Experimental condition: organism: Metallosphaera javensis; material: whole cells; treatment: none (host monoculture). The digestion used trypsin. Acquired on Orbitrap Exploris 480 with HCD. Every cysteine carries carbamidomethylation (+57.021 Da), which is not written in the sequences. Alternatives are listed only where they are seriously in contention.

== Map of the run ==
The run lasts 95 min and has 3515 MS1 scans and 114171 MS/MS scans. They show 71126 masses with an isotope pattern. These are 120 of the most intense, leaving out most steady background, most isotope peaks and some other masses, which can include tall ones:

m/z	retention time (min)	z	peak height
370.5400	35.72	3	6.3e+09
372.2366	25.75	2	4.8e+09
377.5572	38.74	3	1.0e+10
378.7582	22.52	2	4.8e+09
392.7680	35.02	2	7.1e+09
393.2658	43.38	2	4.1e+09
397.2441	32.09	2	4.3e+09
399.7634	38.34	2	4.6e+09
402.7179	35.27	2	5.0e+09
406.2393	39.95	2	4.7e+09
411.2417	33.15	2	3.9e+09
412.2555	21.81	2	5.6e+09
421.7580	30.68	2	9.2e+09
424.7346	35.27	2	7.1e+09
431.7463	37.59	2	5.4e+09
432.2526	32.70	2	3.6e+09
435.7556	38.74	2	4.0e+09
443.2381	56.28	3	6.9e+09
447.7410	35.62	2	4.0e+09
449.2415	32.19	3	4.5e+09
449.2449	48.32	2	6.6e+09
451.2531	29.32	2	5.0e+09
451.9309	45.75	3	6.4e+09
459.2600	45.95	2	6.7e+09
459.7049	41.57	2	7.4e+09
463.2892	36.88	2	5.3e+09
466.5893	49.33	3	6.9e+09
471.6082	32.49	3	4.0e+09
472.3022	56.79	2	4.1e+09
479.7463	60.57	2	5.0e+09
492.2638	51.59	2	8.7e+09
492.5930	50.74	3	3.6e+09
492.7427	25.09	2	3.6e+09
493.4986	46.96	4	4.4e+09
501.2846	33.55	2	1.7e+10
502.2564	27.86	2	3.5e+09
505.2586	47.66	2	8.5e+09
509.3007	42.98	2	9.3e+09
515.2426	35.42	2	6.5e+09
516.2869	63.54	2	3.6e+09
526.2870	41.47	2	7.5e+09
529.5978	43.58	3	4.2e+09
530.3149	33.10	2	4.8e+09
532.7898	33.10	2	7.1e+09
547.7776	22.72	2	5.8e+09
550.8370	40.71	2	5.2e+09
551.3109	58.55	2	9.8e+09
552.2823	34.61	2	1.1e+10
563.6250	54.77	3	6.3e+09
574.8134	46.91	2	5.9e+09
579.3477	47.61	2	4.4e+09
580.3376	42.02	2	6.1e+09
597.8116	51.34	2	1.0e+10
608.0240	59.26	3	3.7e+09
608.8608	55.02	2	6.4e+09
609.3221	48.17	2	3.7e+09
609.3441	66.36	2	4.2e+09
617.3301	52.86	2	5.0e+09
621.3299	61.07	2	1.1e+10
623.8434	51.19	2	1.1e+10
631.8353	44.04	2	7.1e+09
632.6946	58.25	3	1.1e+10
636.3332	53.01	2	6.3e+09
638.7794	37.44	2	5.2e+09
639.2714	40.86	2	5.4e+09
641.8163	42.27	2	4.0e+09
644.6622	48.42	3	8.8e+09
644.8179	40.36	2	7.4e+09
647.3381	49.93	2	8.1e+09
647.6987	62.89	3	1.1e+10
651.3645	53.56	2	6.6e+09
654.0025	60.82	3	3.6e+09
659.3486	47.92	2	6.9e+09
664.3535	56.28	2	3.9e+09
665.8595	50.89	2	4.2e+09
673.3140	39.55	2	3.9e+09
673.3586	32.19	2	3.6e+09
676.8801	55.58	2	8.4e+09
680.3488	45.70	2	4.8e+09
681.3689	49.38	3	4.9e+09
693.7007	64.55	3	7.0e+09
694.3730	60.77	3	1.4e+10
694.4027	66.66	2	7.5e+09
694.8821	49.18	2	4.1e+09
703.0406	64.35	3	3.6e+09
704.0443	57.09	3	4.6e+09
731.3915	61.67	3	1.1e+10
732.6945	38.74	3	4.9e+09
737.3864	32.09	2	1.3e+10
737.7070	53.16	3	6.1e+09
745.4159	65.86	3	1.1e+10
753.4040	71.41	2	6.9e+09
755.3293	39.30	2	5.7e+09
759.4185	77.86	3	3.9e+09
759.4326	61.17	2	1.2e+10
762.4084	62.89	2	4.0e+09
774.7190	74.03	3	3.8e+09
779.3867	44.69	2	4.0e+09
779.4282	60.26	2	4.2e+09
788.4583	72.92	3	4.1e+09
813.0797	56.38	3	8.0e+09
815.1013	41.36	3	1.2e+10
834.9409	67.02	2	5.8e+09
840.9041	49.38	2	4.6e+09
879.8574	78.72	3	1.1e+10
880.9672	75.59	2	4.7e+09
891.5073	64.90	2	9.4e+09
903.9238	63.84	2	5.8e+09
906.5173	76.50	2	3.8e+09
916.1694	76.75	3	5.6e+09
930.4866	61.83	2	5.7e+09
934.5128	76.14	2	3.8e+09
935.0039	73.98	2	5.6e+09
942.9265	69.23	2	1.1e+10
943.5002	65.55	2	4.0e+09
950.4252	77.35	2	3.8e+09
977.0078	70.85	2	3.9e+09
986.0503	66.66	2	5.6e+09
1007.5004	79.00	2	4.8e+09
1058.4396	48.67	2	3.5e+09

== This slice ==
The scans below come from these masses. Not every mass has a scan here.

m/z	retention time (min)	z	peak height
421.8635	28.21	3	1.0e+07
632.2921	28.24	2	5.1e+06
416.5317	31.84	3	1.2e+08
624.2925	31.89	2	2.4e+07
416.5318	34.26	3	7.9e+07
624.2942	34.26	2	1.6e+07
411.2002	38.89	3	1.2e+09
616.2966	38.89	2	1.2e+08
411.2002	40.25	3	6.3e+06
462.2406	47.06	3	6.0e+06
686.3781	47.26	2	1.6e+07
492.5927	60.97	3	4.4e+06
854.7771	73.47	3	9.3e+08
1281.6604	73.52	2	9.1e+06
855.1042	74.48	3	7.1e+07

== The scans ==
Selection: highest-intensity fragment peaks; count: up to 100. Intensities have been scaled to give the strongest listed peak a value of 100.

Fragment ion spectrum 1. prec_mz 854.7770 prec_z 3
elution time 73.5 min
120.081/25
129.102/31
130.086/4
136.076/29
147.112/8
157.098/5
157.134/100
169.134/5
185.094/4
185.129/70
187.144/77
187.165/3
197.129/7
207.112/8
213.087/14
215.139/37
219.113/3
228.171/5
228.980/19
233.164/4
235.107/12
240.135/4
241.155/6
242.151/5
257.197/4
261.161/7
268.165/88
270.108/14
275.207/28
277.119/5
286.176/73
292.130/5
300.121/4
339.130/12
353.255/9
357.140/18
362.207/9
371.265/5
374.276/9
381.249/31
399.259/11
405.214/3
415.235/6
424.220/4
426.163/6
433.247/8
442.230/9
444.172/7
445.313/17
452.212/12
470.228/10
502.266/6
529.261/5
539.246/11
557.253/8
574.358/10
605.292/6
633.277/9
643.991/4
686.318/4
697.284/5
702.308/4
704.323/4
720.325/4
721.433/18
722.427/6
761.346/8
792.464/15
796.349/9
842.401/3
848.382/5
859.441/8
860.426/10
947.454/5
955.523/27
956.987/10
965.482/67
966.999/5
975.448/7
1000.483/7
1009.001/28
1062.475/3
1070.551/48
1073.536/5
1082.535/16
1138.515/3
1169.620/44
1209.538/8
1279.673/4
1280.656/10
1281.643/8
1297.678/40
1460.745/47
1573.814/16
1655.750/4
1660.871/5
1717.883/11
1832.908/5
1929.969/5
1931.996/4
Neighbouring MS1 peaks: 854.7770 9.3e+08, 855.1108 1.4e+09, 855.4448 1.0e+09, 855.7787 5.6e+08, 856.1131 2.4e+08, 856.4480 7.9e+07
Possible sequences:
  AITIFSPDGSLYQVDYAFEAVKK, 0.99
Peak labels: y1+ at 147.112, y2+ at 275.207, y3+ at 374.276, y4+ at 445.313, y5+ at 574.358, y6+ at 721.433, y7+ at 792.464, y8+ at 955.523, y9+ at 1070.551, y10+ at 1169.620, y11+ at 1297.678, y12+ at 1460.745, y13+ at 1573.814, y14+ at 1660.871, y15+ at 1717.883, y15++ at 859.441, y16+ at 1832.908, y17+ at 1929.969, y17++ at 965.482, y18++ at 1009.001, y19++ at 1082.535, b2+ at 185.129, b3+ at 286.176, b4+ at 399.259, y1-H2O+ at 129.102, y1-NH3+ at 130.086, y2-H2O+ at 257.197, y11-H2O+ at 1279.673, y11-NH3+ at 1280.656, y18-NH3++ at 1000.483, y19-H2O++ at 1073.536, b3-H2O+ at 268.165, b4-H2O+ at 381.249, a2+ at 157.134, a4+ at 371.265, internal IT-CO at 187.144, internal IT-H2O at 197.129, internal FS-CO at 207.112, internal PD at 213.087, internal IT at 215.139, internal AF at 219.113, internal VK at 228.171, internal IF-CO at 233.164, internal FS at 235.107, internal IF at 261.161, internal PDG at 270.108, internal FE at 277.119, internal YQ at 292.130, internal SPD at 300.121, internal SPDG at 357.140, internal TIF at 362.207, internal LYQ at 405.214, imm(F) at 120.081, imm(Y) at 136.076

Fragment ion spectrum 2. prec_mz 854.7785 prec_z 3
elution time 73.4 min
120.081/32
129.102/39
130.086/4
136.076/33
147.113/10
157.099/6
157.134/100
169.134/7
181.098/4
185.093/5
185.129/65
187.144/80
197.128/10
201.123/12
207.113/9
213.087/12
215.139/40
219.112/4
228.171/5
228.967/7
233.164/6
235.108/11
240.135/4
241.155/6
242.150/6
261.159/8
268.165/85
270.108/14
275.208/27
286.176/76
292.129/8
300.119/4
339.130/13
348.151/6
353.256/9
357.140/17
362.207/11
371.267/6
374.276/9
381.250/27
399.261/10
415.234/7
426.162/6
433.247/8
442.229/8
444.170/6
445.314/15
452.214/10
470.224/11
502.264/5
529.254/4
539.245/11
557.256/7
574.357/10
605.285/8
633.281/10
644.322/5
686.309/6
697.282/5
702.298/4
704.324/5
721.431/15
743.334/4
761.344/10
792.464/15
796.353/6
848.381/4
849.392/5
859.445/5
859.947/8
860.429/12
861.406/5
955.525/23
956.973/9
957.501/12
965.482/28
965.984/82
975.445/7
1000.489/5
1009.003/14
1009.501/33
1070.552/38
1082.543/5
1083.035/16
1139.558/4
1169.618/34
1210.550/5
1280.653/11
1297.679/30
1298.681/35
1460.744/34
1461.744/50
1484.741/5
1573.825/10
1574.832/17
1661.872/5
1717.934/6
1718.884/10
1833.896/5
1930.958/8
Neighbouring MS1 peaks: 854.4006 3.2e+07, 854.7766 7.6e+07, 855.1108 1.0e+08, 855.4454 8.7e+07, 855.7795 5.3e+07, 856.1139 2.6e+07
Same precursor as scan 1 and at about the same time. Recurring here: scan 1's y10+, y11+, y12+, y13+, y15++, y17++, y18++ and y19++.
Possible sequences:
  AITIFSPDGSLYQVDYAFEAVKK, 0.99
Peak labels: y1+ at 147.113, y2+ at 275.208, y3+ at 374.276, y4+ at 445.314, y5+ at 574.357, y6+ at 721.431, y7+ at 792.464, y8+ at 955.525, y9+ at 1070.552, y10+ at 1169.618, y11+ at 1297.679, y12+ at 1460.744, y13+ at 1573.825, y15++ at 859.445, y17++ at 965.482, y18++ at 1009.003, y19++ at 1082.543, b2+ at 185.129, b3+ at 286.176, b4+ at 399.261, y1-H2O+ at 129.102, y1-NH3+ at 130.086, y11-NH3+ at 1280.653, y17-NH3++ at 956.973, y18-NH3++ at 1000.489, b3-H2O+ at 268.165, b4-H2O+ at 381.250, a2+ at 157.134, a4+ at 371.267, internal SP-CO at 157.099, internal SP at 185.093, internal IT-CO at 187.144, internal IT-H2O at 197.128, internal SL at 201.123, internal FS-CO at 207.113, internal PD at 213.087, internal IT at 215.139, internal AF at 219.112, internal VK at 228.171, internal IF-CO at 233.164, internal FS at 235.108, internal IF at 261.159, internal PDG at 270.108, internal YQ at 292.129, internal SPD at 300.119, internal SPDG at 357.140, internal TIF at 362.207, internal PDGSL at 470.224, imm(F) at 120.081, imm(Y) at 136.076, y15++ isotope at 859.947, y18++ isotope at 1009.501, y11+ isotope at 1298.681, y12+ isotope at 1461.744, y13+ isotope at 1574.832

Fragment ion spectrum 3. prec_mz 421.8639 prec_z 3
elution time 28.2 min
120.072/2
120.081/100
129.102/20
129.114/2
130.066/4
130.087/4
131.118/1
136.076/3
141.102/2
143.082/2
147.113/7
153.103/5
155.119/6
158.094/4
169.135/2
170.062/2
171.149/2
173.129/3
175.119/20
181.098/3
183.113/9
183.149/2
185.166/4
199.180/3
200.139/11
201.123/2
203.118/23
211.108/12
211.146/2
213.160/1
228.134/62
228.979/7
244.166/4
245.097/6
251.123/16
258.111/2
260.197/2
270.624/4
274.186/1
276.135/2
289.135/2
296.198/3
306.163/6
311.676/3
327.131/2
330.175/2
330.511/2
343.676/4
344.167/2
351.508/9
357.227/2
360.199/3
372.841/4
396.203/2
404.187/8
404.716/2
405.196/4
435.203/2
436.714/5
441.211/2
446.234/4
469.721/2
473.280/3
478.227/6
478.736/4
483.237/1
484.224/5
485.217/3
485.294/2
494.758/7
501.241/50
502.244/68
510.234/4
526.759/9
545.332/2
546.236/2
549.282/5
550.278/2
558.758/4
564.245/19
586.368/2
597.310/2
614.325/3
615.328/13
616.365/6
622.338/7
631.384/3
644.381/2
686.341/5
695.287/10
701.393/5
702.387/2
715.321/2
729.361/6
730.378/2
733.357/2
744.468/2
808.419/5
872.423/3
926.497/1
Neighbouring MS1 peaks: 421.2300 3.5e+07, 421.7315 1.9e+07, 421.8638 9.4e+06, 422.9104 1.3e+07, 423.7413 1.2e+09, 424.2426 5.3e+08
Possible sequences:
  FPM[Oxidation]WHQM[Oxidation]VR, 0.99
Peak labels: y1+ at 175.119, y2+ at 274.186, y4+ at 549.282, y5+ at 686.341, y5++ at 343.676, y6+ at 872.423, y6++ at 436.714, y7++ at 510.234, y8++ at 558.758, y8+++ at 372.841, y1-NH3+ at 158.094, y3-CH4SO+ at 357.227, y5-CH4SO++ at 311.676, y6-CH4SO+ at 808.419, y6-CH4SO++ at 404.716, y8-CH4SO++ at 526.759, imm(F) at 120.081, imm(R) at 129.114

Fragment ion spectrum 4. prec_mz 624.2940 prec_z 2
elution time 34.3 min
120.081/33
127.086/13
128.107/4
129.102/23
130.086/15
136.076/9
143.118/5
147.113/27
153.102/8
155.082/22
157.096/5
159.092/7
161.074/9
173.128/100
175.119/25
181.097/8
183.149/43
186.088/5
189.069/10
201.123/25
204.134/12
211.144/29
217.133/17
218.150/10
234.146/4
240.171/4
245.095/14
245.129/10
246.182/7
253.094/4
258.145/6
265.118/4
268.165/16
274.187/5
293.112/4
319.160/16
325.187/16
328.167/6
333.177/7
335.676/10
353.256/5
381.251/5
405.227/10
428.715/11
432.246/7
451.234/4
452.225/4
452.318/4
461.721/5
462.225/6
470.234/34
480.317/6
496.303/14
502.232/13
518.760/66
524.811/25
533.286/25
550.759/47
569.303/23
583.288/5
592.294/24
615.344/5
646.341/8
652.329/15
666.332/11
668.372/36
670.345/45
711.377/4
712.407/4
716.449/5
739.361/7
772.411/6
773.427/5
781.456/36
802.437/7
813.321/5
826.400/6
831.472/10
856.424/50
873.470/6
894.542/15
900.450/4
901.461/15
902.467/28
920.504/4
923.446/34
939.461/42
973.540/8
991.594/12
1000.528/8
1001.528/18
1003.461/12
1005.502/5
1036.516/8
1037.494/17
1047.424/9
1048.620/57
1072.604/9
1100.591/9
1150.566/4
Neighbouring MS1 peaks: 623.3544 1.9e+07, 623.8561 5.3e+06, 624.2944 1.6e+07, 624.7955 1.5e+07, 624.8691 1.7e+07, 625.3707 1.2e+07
Relative to scan 3, this peptide measures about 16.00 Da lighter. The peaks in common include scan 3's y1+ and y2+. Shifted by that mass, divided by the ion's charge: scan 3's y4+ to 533.286, y5+ to 670.345, y5++ to 335.676, y6+ to 856.424, y6++ to 428.715.
Possible sequences:
  FPM[Oxidation]WHQMVR, 0.99
Peak labels: y1+ at 175.119, y2+ at 274.187, y3+ at 405.227, y4+ at 533.286, y5+ at 670.345, y5++ at 335.676, y6+ at 856.424, y6++ at 428.715, y7+ at 1003.461, y7++ at 502.232, y8++ at 550.759, b2+ at 245.129, y7-CH4SO+ at 939.461, y7-CH4SO++ at 470.234, y8-CH4SO+ at 1036.516, y8-CH4SO++ at 518.760, b3-CH4SO+ at 328.167, a2+ at 217.133, precursor-CH4SO++ at 592.294, imm(F) at 120.081, imm(W) at 159.092

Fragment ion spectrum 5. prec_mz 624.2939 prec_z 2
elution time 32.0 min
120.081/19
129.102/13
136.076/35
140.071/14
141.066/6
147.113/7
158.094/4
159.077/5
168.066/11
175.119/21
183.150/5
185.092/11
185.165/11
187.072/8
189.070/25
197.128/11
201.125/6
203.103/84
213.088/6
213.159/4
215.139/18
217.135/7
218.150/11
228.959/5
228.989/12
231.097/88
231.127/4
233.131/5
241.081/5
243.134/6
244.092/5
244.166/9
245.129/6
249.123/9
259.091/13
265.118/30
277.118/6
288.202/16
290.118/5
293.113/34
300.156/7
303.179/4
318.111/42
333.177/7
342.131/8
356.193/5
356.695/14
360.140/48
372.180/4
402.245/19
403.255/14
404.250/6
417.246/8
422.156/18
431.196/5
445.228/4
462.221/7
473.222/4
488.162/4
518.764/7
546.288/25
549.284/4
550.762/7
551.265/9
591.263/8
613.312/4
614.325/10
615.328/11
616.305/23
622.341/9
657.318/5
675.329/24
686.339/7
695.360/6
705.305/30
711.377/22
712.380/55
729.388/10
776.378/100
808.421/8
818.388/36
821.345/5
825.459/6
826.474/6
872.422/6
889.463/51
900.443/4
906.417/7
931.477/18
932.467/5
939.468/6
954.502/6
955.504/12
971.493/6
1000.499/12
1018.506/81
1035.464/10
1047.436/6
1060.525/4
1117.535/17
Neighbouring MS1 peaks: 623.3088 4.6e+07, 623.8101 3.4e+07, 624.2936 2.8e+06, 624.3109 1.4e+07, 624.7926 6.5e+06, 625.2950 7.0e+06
Same precursor as scan 4, but 2 min earlier. A modification may sit on another residue here, which would move the fragments between the two sites. Shared peaks include scan 4's b2+, y1+ and y8++.
Possible sequences:
  FPMWHQM[Oxidation]VR, 0.90
Peak labels: y1+ at 175.119, y4+ at 549.284, y5+ at 686.339, y6+ at 872.422, y8++ at 550.762, b2+ at 245.129, y1-NH3+ at 158.094, y5-CH4SO+ at 622.341, y6-CH4SO+ at 808.421, y7-CH4SO+ at 939.468, y8-CH4SO++ at 518.764, a2+ at 217.135, imm(F) at 120.081, y8++ isotope at 551.265
Probably co-isolated: MGEIINEEDAK/2 at m/z 624.79, with y1+ at 147.113, b2+ at 189.070, y2+ at 218.150, b3+ at 318.111, y3+ at 333.177, b4+ at 431.196, y4+ at 462.221, y5+ at 591.263, y6+ at 705.305, y7+ at 818.388, y8+ at 931.477, y9+ at 1060.525, y10+ at 1117.535

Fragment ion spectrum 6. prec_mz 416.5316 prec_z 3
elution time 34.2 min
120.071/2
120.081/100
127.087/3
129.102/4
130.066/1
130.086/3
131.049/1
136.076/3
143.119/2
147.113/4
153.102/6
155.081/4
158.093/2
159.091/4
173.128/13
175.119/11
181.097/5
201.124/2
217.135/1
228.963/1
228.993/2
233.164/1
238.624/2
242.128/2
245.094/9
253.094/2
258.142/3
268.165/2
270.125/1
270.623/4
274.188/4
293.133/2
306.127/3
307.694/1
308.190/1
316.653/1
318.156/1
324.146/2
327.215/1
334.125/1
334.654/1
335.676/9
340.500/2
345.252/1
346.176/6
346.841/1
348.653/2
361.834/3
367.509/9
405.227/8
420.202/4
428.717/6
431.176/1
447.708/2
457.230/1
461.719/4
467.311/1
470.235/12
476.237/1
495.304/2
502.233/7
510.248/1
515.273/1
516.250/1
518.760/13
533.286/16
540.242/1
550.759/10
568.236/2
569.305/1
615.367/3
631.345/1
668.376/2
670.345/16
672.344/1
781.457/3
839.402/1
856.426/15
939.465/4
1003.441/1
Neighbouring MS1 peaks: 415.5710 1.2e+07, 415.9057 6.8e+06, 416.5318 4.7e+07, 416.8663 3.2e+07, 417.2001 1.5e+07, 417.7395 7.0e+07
Same neutral mass as scan 4, in a different charge state and at about the same time. The peaks in common include scan 4's y3+, y4+, y5+, y5++, y6+, y6++, y7++ and y8++.
Possible sequences:
  FPM[Oxidation]WHQMVR, 0.99
Peak labels: y1+ at 175.119, y2+ at 274.188, y3+ at 405.227, y4+ at 533.286, y5+ at 670.345, y5++ at 335.676, y6+ at 856.426, y6++ at 428.717, y7++ at 502.233, y8++ at 550.759, y8+++ at 367.509, y1-NH3+ at 158.093, y4-H2O+ at 515.273, y6-NH3+ at 839.402, y6-NH3++ at 420.202, y7-CH4SO+ at 939.465, y7-CH4SO++ at 470.235, y8-CH4SO++ at 518.760, a2+ at 217.135, internal PM[Oxidation] at 245.094, internal WH at 324.146, internal PM[Oxidation]W at 431.176, internal PM[Oxidation]WH at 568.236, imm(F) at 120.081, imm(W) at 159.091

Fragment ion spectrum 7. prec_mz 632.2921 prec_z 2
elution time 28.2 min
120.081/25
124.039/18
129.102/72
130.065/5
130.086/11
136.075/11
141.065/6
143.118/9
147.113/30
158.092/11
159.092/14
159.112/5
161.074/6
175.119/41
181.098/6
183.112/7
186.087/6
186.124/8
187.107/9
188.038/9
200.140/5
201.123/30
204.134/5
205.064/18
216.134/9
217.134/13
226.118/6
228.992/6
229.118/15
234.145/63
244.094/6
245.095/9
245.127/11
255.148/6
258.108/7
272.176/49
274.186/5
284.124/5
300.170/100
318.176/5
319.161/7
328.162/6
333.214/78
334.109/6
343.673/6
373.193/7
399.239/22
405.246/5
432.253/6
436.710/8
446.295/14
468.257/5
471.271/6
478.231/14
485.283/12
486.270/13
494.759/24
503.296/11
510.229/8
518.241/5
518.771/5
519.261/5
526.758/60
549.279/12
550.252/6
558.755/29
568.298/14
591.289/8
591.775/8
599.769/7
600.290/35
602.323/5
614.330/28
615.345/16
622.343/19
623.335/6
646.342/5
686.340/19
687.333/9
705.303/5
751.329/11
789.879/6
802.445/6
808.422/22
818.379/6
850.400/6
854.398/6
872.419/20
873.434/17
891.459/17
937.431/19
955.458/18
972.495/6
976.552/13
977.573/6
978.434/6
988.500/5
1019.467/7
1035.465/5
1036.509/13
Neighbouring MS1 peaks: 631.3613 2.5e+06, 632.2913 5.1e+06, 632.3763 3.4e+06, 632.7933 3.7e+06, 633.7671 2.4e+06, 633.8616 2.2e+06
The same neutral mass as scan 3, in a different charge state and at about the same time. Recurring here: that scan's y2+, y4+, y5+, y5++, y6+, y6++, y7++ and y8++.
Possible sequences:
  FPM[Oxidation]WHQM[Oxidation]VR, 0.99
Peak labels: y1+ at 175.119, y2+ at 274.186, y4+ at 549.279, y5+ at 686.340, y5++ at 343.673, y6+ at 872.419, y6++ at 436.710, y7+ at 1019.467, y7++ at 510.229, y8++ at 558.755, b2+ at 245.127, y1-NH3+ at 158.092, y4-CH4SO+ at 485.283, y5-CH4SO+ at 622.343, y6-CH4SO+ at 808.422, y7-CH4SO+ at 955.458, y7-CH4SO++ at 478.231, y8-CH4SO++ at 526.758, y8-NH3++ at 550.252, b3-CH4SO+ at 328.162, a2+ at 217.134, precursor-CH4SO++ at 600.290, imm(F) at 120.081, imm(W) at 159.092

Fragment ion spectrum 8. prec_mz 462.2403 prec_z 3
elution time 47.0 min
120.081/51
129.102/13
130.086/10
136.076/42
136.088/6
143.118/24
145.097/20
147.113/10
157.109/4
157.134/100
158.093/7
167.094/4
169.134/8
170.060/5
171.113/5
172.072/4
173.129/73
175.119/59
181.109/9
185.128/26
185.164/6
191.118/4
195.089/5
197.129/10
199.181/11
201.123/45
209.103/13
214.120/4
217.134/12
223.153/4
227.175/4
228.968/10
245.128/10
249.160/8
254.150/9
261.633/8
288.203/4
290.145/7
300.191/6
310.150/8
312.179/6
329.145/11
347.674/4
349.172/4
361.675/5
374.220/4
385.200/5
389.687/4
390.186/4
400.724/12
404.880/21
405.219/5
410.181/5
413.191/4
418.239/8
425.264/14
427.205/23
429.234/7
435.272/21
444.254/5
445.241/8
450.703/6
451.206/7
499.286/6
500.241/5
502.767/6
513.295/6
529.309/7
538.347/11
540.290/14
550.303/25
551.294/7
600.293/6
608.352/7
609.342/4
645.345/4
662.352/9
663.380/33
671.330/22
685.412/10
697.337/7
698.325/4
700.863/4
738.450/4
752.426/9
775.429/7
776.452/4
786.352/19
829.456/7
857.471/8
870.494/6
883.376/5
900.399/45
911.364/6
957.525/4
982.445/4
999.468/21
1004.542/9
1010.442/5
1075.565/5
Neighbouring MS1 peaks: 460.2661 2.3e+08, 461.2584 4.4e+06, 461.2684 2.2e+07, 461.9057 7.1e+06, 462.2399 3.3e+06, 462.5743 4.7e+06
Possible sequences:
  TAHAFGHLDFIR, 0.99
Peak labels: y1+ at 175.119, y2+ at 288.203, y3+ at 435.272, y4+ at 550.303, y5+ at 663.380, y6++ at 400.724, y7+ at 857.471, y7++ at 429.234, y8+ at 1004.542, y8++ at 502.767, y9+ at 1075.565, y10+++ at 404.880, b3+ at 310.150, b7++ at 361.675, y1-H2O+ at 157.109, y1-NH3+ at 158.093, y3-NH3+ at 418.239, a2+ at 145.097, internal HAFG at 413.191, imm(F) at 120.081

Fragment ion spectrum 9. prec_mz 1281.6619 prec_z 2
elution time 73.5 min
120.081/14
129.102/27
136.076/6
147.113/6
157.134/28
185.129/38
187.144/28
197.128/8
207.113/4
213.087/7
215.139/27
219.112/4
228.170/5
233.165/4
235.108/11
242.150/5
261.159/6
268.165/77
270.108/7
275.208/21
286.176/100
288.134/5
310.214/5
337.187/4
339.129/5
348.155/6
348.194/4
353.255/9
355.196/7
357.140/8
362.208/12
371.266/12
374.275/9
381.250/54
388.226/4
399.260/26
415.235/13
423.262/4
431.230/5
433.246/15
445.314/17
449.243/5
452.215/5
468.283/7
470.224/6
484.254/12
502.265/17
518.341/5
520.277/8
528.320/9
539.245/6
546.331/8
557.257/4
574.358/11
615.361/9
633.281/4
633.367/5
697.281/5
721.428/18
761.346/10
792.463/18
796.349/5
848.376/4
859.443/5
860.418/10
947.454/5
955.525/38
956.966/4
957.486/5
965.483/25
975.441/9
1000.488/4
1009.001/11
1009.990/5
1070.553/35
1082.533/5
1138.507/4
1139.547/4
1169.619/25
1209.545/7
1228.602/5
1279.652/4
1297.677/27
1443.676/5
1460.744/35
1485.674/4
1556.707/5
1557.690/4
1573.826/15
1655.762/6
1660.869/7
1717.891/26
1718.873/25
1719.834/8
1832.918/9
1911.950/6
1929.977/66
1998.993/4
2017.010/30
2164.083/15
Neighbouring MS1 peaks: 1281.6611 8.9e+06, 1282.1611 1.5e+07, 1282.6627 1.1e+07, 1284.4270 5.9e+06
The same neutral mass as scan 1, in a different charge state and at about the same time. Recurring here: scan 1's y14+, y15+, y15++, y16+, y17+, y17++, y18++ and y19++.
Possible sequences:
  AITIFSPDGSLYQVDYAFEAVKK, 0.99
Peak labels: y1+ at 147.113, y2+ at 275.208, y3+ at 374.275, y4+ at 445.314, y5+ at 574.358, y6+ at 721.428, y7+ at 792.463, y8+ at 955.525, y9+ at 1070.553, y10+ at 1169.619, y11+ at 1297.677, y12+ at 1460.744, y13+ at 1573.826, y14+ at 1660.869, y15+ at 1717.891, y15++ at 859.443, y16+ at 1832.918, y17+ at 1929.977, y17++ at 965.483, y18+ at 2017.010, y18++ at 1009.001, y19+ at 2164.083, y19++ at 1082.533, b2+ at 185.129, b3+ at 286.176, b4+ at 399.260, b5+ at 546.331, b6+ at 633.367, y1-H2O+ at 129.102, y17-H2O+ at 1911.950, y17-NH3++ at 956.966, y18-H2O+ at 1998.993, y18-NH3++ at 1000.488, b3-H2O+ at 268.165, b4-H2O+ at 381.250, b5-H2O+ at 528.320, a2+ at 157.134, a4+ at 371.266, internal IT-CO at 187.144, internal IT-H2O at 197.128, internal FS-CO at 207.113, internal PD at 213.087, internal IT at 215.139, internal AF at 219.112, internal VK at 228.170, internal IF-CO at 233.165, internal FS at 235.108, internal IF at 261.159, internal PDG at 270.108, internal AFE at 348.155, internal IFS at 348.194, internal SPDG at 357.140, internal TIF at 362.208, internal TIFS at 449.243, internal PDGSL at 470.224, imm(F) at 120.081, imm(Y) at 136.076

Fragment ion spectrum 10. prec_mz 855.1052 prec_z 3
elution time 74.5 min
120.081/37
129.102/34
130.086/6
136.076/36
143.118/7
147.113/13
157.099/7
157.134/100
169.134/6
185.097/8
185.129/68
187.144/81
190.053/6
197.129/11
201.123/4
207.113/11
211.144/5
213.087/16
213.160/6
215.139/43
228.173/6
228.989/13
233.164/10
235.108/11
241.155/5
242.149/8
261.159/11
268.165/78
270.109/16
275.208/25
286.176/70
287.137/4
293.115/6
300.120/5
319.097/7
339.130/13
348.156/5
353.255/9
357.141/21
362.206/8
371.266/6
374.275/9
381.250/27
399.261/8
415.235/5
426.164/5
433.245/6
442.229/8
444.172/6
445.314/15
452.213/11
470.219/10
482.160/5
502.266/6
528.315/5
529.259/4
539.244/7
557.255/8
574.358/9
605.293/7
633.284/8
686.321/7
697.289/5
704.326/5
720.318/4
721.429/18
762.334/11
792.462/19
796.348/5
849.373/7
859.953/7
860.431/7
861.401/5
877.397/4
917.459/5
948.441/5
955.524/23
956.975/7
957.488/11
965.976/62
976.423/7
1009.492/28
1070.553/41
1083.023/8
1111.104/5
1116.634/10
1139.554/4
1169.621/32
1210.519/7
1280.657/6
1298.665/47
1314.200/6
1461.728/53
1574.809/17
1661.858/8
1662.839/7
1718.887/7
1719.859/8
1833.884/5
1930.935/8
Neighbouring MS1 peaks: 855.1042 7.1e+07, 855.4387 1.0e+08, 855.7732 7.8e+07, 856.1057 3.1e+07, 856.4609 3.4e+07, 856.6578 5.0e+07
Relative to scan 2, this peptide measures about 0.98 Da heavier. Recurring here: that scan's y3+, y4+, y5+, y6+, y7+, y8+, y9+ and y10+. Shifted by that mass, divided by the ion's charge: that scan's y11+ to 1298.665, y12+ to 1461.728, y13+ to 1574.809, y17++ to 965.976, y18++ to 1009.492.
Possible sequences:
  AITIFSPDGSLYQ[Deamidated]VDYAFEAVKK, 0.99
Peak labels: y1+ at 147.113, y2+ at 275.208, y3+ at 374.275, y4+ at 445.314, y5+ at 574.358, y6+ at 721.429, y7+ at 792.462, y8+ at 955.524, y9+ at 1070.553, y10+ at 1169.621, y11+ at 1298.665, y12+ at 1461.728, y13+ at 1574.809, y14+ at 1661.858, y16+ at 1833.884, y17+ at 1930.935, y17++ at 965.976, y18++ at 1009.492, y19++ at 1083.023, b2+ at 185.129, b3+ at 286.176, b4+ at 399.261, y1-H2O+ at 129.102, y1-NH3+ at 130.086, y11-H2O+ at 1280.657, y17-H2O++ at 956.975, b3-H2O+ at 268.165, b4-H2O+ at 381.250, b5-H2O+ at 528.315, a2+ at 157.134, a4+ at 371.266, internal IT-CO at 187.144, internal IT-H2O at 197.129, internal SL at 201.123, internal FS-CO at 207.113, internal PD at 213.087, internal IT at 215.139, internal VK at 228.173, internal IF-CO at 233.164, internal FS at 235.108, internal IF at 261.159, internal PDG at 270.109, internal YQ[Deamidated] at 293.115, internal SPD at 300.120, internal AFE at 348.156, internal SPDG at 357.141, internal TIF at 362.206, internal PDGSLY at 633.284, imm(F) at 120.081, imm(Y) at 136.076

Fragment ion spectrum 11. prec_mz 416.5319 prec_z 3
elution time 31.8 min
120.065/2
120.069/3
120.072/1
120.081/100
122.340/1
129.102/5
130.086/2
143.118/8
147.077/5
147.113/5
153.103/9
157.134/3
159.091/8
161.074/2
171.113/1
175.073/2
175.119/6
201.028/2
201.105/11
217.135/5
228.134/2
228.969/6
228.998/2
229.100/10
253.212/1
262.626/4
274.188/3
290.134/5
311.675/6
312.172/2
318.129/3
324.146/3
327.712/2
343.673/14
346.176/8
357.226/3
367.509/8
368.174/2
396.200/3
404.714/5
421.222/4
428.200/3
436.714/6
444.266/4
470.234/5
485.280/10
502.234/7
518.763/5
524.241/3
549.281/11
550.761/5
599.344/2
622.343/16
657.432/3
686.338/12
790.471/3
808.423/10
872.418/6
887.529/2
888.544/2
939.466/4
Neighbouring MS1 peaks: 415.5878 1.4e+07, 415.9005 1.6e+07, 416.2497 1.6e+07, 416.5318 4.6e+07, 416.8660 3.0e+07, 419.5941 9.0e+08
The same neutral mass as scan 4, in a different charge state, but 2 min earlier. A modification may sit on another residue here, which would move the fragments between the two sites. The peaks in common include scan 4's y1+, y2+, y7++ and y8++.
Possible sequences:
  FPMWHQM[Oxidation]VR, 0.99
Peak labels: y1+ at 175.119, y2+ at 274.188, y3+ at 421.222, y4+ at 549.281, y5+ at 686.338, y5++ at 343.673, y6+ at 872.418, y6++ at 436.714, y7++ at 502.234, y8++ at 550.761, y8+++ at 367.509, y3-CH4SO+ at 357.226, y4-CH4SO+ at 485.280, y5-CH4SO+ at 622.343, y5-CH4SO++ at 311.675, y6-CH4SO+ at 808.423, y6-CH4SO++ at 404.714, y6-NH3++ at 428.200, y7-CH4SO+ at 939.466, y7-CH4SO++ at 470.234, y8-CH4SO++ at 518.763, a2+ at 217.135, internal PM-CO at 201.105, internal PM at 229.100, internal MW-CO at 290.134, internal MW at 318.129, internal WH at 324.146, imm(F) at 120.081, imm(W) at 159.091

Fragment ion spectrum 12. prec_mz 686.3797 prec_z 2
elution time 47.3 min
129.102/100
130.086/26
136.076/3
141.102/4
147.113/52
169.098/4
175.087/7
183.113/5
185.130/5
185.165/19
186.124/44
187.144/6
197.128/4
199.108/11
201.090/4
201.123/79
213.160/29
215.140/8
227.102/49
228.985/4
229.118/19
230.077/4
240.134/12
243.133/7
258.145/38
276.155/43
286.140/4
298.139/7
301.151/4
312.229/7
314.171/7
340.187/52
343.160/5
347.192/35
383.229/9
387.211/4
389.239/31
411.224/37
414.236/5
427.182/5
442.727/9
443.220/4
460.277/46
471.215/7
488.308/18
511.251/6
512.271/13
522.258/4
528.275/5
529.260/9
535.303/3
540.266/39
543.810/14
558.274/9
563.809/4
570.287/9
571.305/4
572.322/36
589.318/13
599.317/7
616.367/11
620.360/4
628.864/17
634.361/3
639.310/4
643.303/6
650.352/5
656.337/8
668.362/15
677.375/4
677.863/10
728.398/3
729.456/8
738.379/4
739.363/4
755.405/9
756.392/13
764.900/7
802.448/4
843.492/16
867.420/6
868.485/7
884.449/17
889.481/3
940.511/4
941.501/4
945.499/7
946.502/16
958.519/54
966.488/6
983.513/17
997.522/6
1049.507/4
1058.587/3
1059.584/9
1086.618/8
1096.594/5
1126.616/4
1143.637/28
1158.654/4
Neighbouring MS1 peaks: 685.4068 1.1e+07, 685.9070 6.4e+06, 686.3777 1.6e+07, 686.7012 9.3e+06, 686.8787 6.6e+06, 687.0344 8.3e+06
Possible sequences:
  DLGKDNLQVLEK, 0.99
Peak labels: y1+ at 147.113, y2+ at 276.155, y3+ at 389.239, y4+ at 488.308, y5+ at 616.367, y6+ at 729.456, y7+ at 843.492, y8+ at 958.519, y9+ at 1086.618, y9++ at 543.810, y10+ at 1143.637, y10++ at 572.322, y11++ at 628.864, b2+ at 229.118, b3+ at 286.140, b4+ at 414.236, b5+ at 529.260, b6+ at 643.303, b7+ at 756.392, b8+ at 884.449, b8++ at 442.727, b9+ at 983.513, b10+ at 1096.594, y1-H2O+ at 129.102, y1-NH3+ at 130.086, y8-H2O+ at 940.511, y8-NH3+ at 941.501, y9-NH3++ at 535.303, y10-NH3+ at 1126.616, y10-NH3++ at 563.809, b5-H2O+ at 511.251, b7-H2O+ at 738.379, b7-NH3+ at 739.363, b8-NH3+ at 867.420, b9-NH3+ at 966.488, a2+ at 201.123, a3+ at 258.145, a7+ at 728.398, precursor-H2O++ at 677.375, precursor-NH3++ at 677.863, internal VL-CO at 185.165, internal GK at 186.124, internal VL at 213.160, internal LE-CO at 215.140, internal DN at 230.077, internal LE at 243.133, internal GKD at 301.151, internal DNL at 343.160

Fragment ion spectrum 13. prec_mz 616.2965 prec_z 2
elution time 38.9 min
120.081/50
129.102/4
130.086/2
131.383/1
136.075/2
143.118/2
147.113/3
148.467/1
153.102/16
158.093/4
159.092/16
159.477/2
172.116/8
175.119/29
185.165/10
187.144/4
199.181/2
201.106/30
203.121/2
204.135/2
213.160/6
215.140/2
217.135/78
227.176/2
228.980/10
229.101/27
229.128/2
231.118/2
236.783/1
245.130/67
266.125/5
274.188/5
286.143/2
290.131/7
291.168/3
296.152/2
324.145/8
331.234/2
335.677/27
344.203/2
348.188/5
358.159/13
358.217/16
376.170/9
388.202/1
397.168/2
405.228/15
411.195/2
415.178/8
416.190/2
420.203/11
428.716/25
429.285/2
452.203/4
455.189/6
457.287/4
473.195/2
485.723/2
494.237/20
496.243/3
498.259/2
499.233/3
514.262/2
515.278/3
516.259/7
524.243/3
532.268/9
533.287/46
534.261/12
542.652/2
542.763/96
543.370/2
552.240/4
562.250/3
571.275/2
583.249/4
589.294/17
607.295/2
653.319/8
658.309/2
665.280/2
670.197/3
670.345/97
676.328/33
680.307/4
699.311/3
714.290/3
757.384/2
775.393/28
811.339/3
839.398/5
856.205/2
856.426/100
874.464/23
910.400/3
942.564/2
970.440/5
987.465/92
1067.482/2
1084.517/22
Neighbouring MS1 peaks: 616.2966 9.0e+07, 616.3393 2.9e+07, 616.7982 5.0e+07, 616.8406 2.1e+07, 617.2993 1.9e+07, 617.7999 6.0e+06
Against scan 6, the neutral mass is about 15.99 Da lighter. Recurring here: scan 6's y1+, y2+, y3+, y4+, y5+, y5++, y6+ and y6++. Shifted by that mass, divided by the ion's charge: that scan's y7++ to 494.237, y8++ to 542.763.
Possible sequences:
  FPMWHQMVR, 0.99
Peak labels: y1+ at 175.119, y2+ at 274.188, y3+ at 405.228, y4+ at 533.287, y5+ at 670.345, y5++ at 335.677, y6+ at 856.426, y6++ at 428.716, y7+ at 987.465, y7++ at 494.237, y8+ at 1084.517, y8++ at 542.763, b2+ at 245.130, b3+ at 376.170, b4+ at 562.250, b5+ at 699.311, y1-NH3+ at 158.093, y3-NH3+ at 388.202, y4-H2O+ at 515.278, y4-NH3+ at 516.259, y5-NH3+ at 653.319, y6-NH3+ at 839.398, y6-NH3++ at 420.203, y7-NH3+ at 970.440, y7-NH3++ at 485.723, b3-H2O+ at 358.159, a2+ at 217.135, precursor-H2O++ at 607.295, internal PM-CO at 201.106, internal MV-CO at 203.121, internal PM at 229.101, internal MV at 231.118, internal HQ at 266.125, internal WH-CO at 296.152, internal WH at 324.145, internal HQM at 397.168, internal PMW at 415.178, internal WHQ at 452.203, internal MWH at 455.189, internal PMWH at 552.240, internal MWHQ at 583.249, internal PMWHQM at 811.339, imm(F) at 120.081, imm(W) at 159.092

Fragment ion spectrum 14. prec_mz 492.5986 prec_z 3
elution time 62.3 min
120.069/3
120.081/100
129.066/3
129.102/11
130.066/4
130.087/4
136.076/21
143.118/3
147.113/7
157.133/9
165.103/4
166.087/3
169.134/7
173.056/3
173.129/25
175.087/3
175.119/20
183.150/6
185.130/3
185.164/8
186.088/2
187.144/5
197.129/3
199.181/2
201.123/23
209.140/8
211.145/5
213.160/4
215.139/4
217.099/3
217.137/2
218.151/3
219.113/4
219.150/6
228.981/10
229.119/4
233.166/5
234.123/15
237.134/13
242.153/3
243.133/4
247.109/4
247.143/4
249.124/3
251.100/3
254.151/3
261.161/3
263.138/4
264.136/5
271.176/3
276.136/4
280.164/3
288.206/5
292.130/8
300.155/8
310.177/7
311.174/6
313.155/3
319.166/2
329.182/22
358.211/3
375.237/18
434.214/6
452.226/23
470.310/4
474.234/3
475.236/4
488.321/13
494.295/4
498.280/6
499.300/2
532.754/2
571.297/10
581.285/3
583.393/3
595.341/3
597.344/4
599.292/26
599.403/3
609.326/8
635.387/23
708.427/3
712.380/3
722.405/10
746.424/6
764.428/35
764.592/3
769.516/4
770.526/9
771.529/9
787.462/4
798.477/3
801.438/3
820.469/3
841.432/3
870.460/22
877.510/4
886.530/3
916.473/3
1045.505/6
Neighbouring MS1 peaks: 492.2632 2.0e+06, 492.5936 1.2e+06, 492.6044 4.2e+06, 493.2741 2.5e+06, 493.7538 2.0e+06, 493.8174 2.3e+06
Possible sequences: no reliable match
Part of the spectrum fits: HVSQFIEFLSIR/3 at m/z 492.60, with y1+ at 175.119, b2+ at 237.134, y3+ at 375.237, b4+ at 452.226, y4+ at 488.321, b5+ at 599.292, y5+ at 635.387, b6+ at 712.380, y6+ at 764.428, y7+ at 877.510

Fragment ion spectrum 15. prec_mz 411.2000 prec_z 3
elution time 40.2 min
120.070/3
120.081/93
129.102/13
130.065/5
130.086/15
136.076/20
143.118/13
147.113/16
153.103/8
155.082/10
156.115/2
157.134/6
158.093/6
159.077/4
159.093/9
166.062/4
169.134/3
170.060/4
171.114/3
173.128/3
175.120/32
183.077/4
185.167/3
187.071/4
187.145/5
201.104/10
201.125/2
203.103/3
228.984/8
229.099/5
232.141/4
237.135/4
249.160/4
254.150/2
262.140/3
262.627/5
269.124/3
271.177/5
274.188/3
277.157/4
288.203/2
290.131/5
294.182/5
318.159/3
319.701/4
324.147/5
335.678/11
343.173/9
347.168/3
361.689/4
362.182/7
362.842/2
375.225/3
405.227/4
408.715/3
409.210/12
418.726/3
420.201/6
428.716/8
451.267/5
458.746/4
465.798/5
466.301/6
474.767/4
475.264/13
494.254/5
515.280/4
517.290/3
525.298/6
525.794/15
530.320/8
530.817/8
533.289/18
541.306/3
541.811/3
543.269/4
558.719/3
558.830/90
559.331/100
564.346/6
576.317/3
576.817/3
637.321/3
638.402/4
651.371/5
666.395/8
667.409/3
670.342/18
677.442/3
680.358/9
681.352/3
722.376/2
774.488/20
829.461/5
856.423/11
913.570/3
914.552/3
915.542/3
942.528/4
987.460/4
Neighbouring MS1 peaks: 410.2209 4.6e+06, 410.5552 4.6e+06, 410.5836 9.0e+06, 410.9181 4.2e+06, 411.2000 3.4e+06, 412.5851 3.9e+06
Same neutral mass as scan 13, in a different charge state. Shared peaks include scan 13's y2+, y3+, y4+, y5+, y5++, y6+, y6++ and y7+.
Possible sequences:
  FPMWHQMVR, 0.99
Peak labels: y1+ at 175.120, y2+ at 274.188, y3+ at 405.227, y4+ at 533.289, y5+ at 670.342, y5++ at 335.678, y6+ at 856.423, y6++ at 428.716, y7+ at 987.460, y1-NH3+ at 158.093, y6-NH3++ at 420.201, imm(F) at 120.081, imm(W) at 159.093

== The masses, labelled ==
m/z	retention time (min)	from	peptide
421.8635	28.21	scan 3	FPM[Oxidation]WHQM[Oxidation]VR
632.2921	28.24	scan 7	FPM[Oxidation]WHQM[Oxidation]VR
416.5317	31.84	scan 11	FPMWHQM[Oxidation]VR
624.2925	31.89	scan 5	FPMWHQM[Oxidation]VR
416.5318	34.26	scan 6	FPM[Oxidation]WHQMVR
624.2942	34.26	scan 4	FPM[Oxidation]WHQMVR
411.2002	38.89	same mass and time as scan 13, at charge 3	FPMWHQMVR
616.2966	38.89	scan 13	FPMWHQMVR
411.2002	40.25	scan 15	FPMWHQMVR
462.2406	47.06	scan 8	TAHAFGHLDFIR
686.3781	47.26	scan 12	DLGKDNLQVLEK
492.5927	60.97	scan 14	not assigned
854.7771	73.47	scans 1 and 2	AITIFSPDGSLYQVDYAFEAVKK
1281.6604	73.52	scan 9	AITIFSPDGSLYQVDYAFEAVKK
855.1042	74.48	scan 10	AITIFSPDGSLYQ[Deamidated]VDYAFEAVKK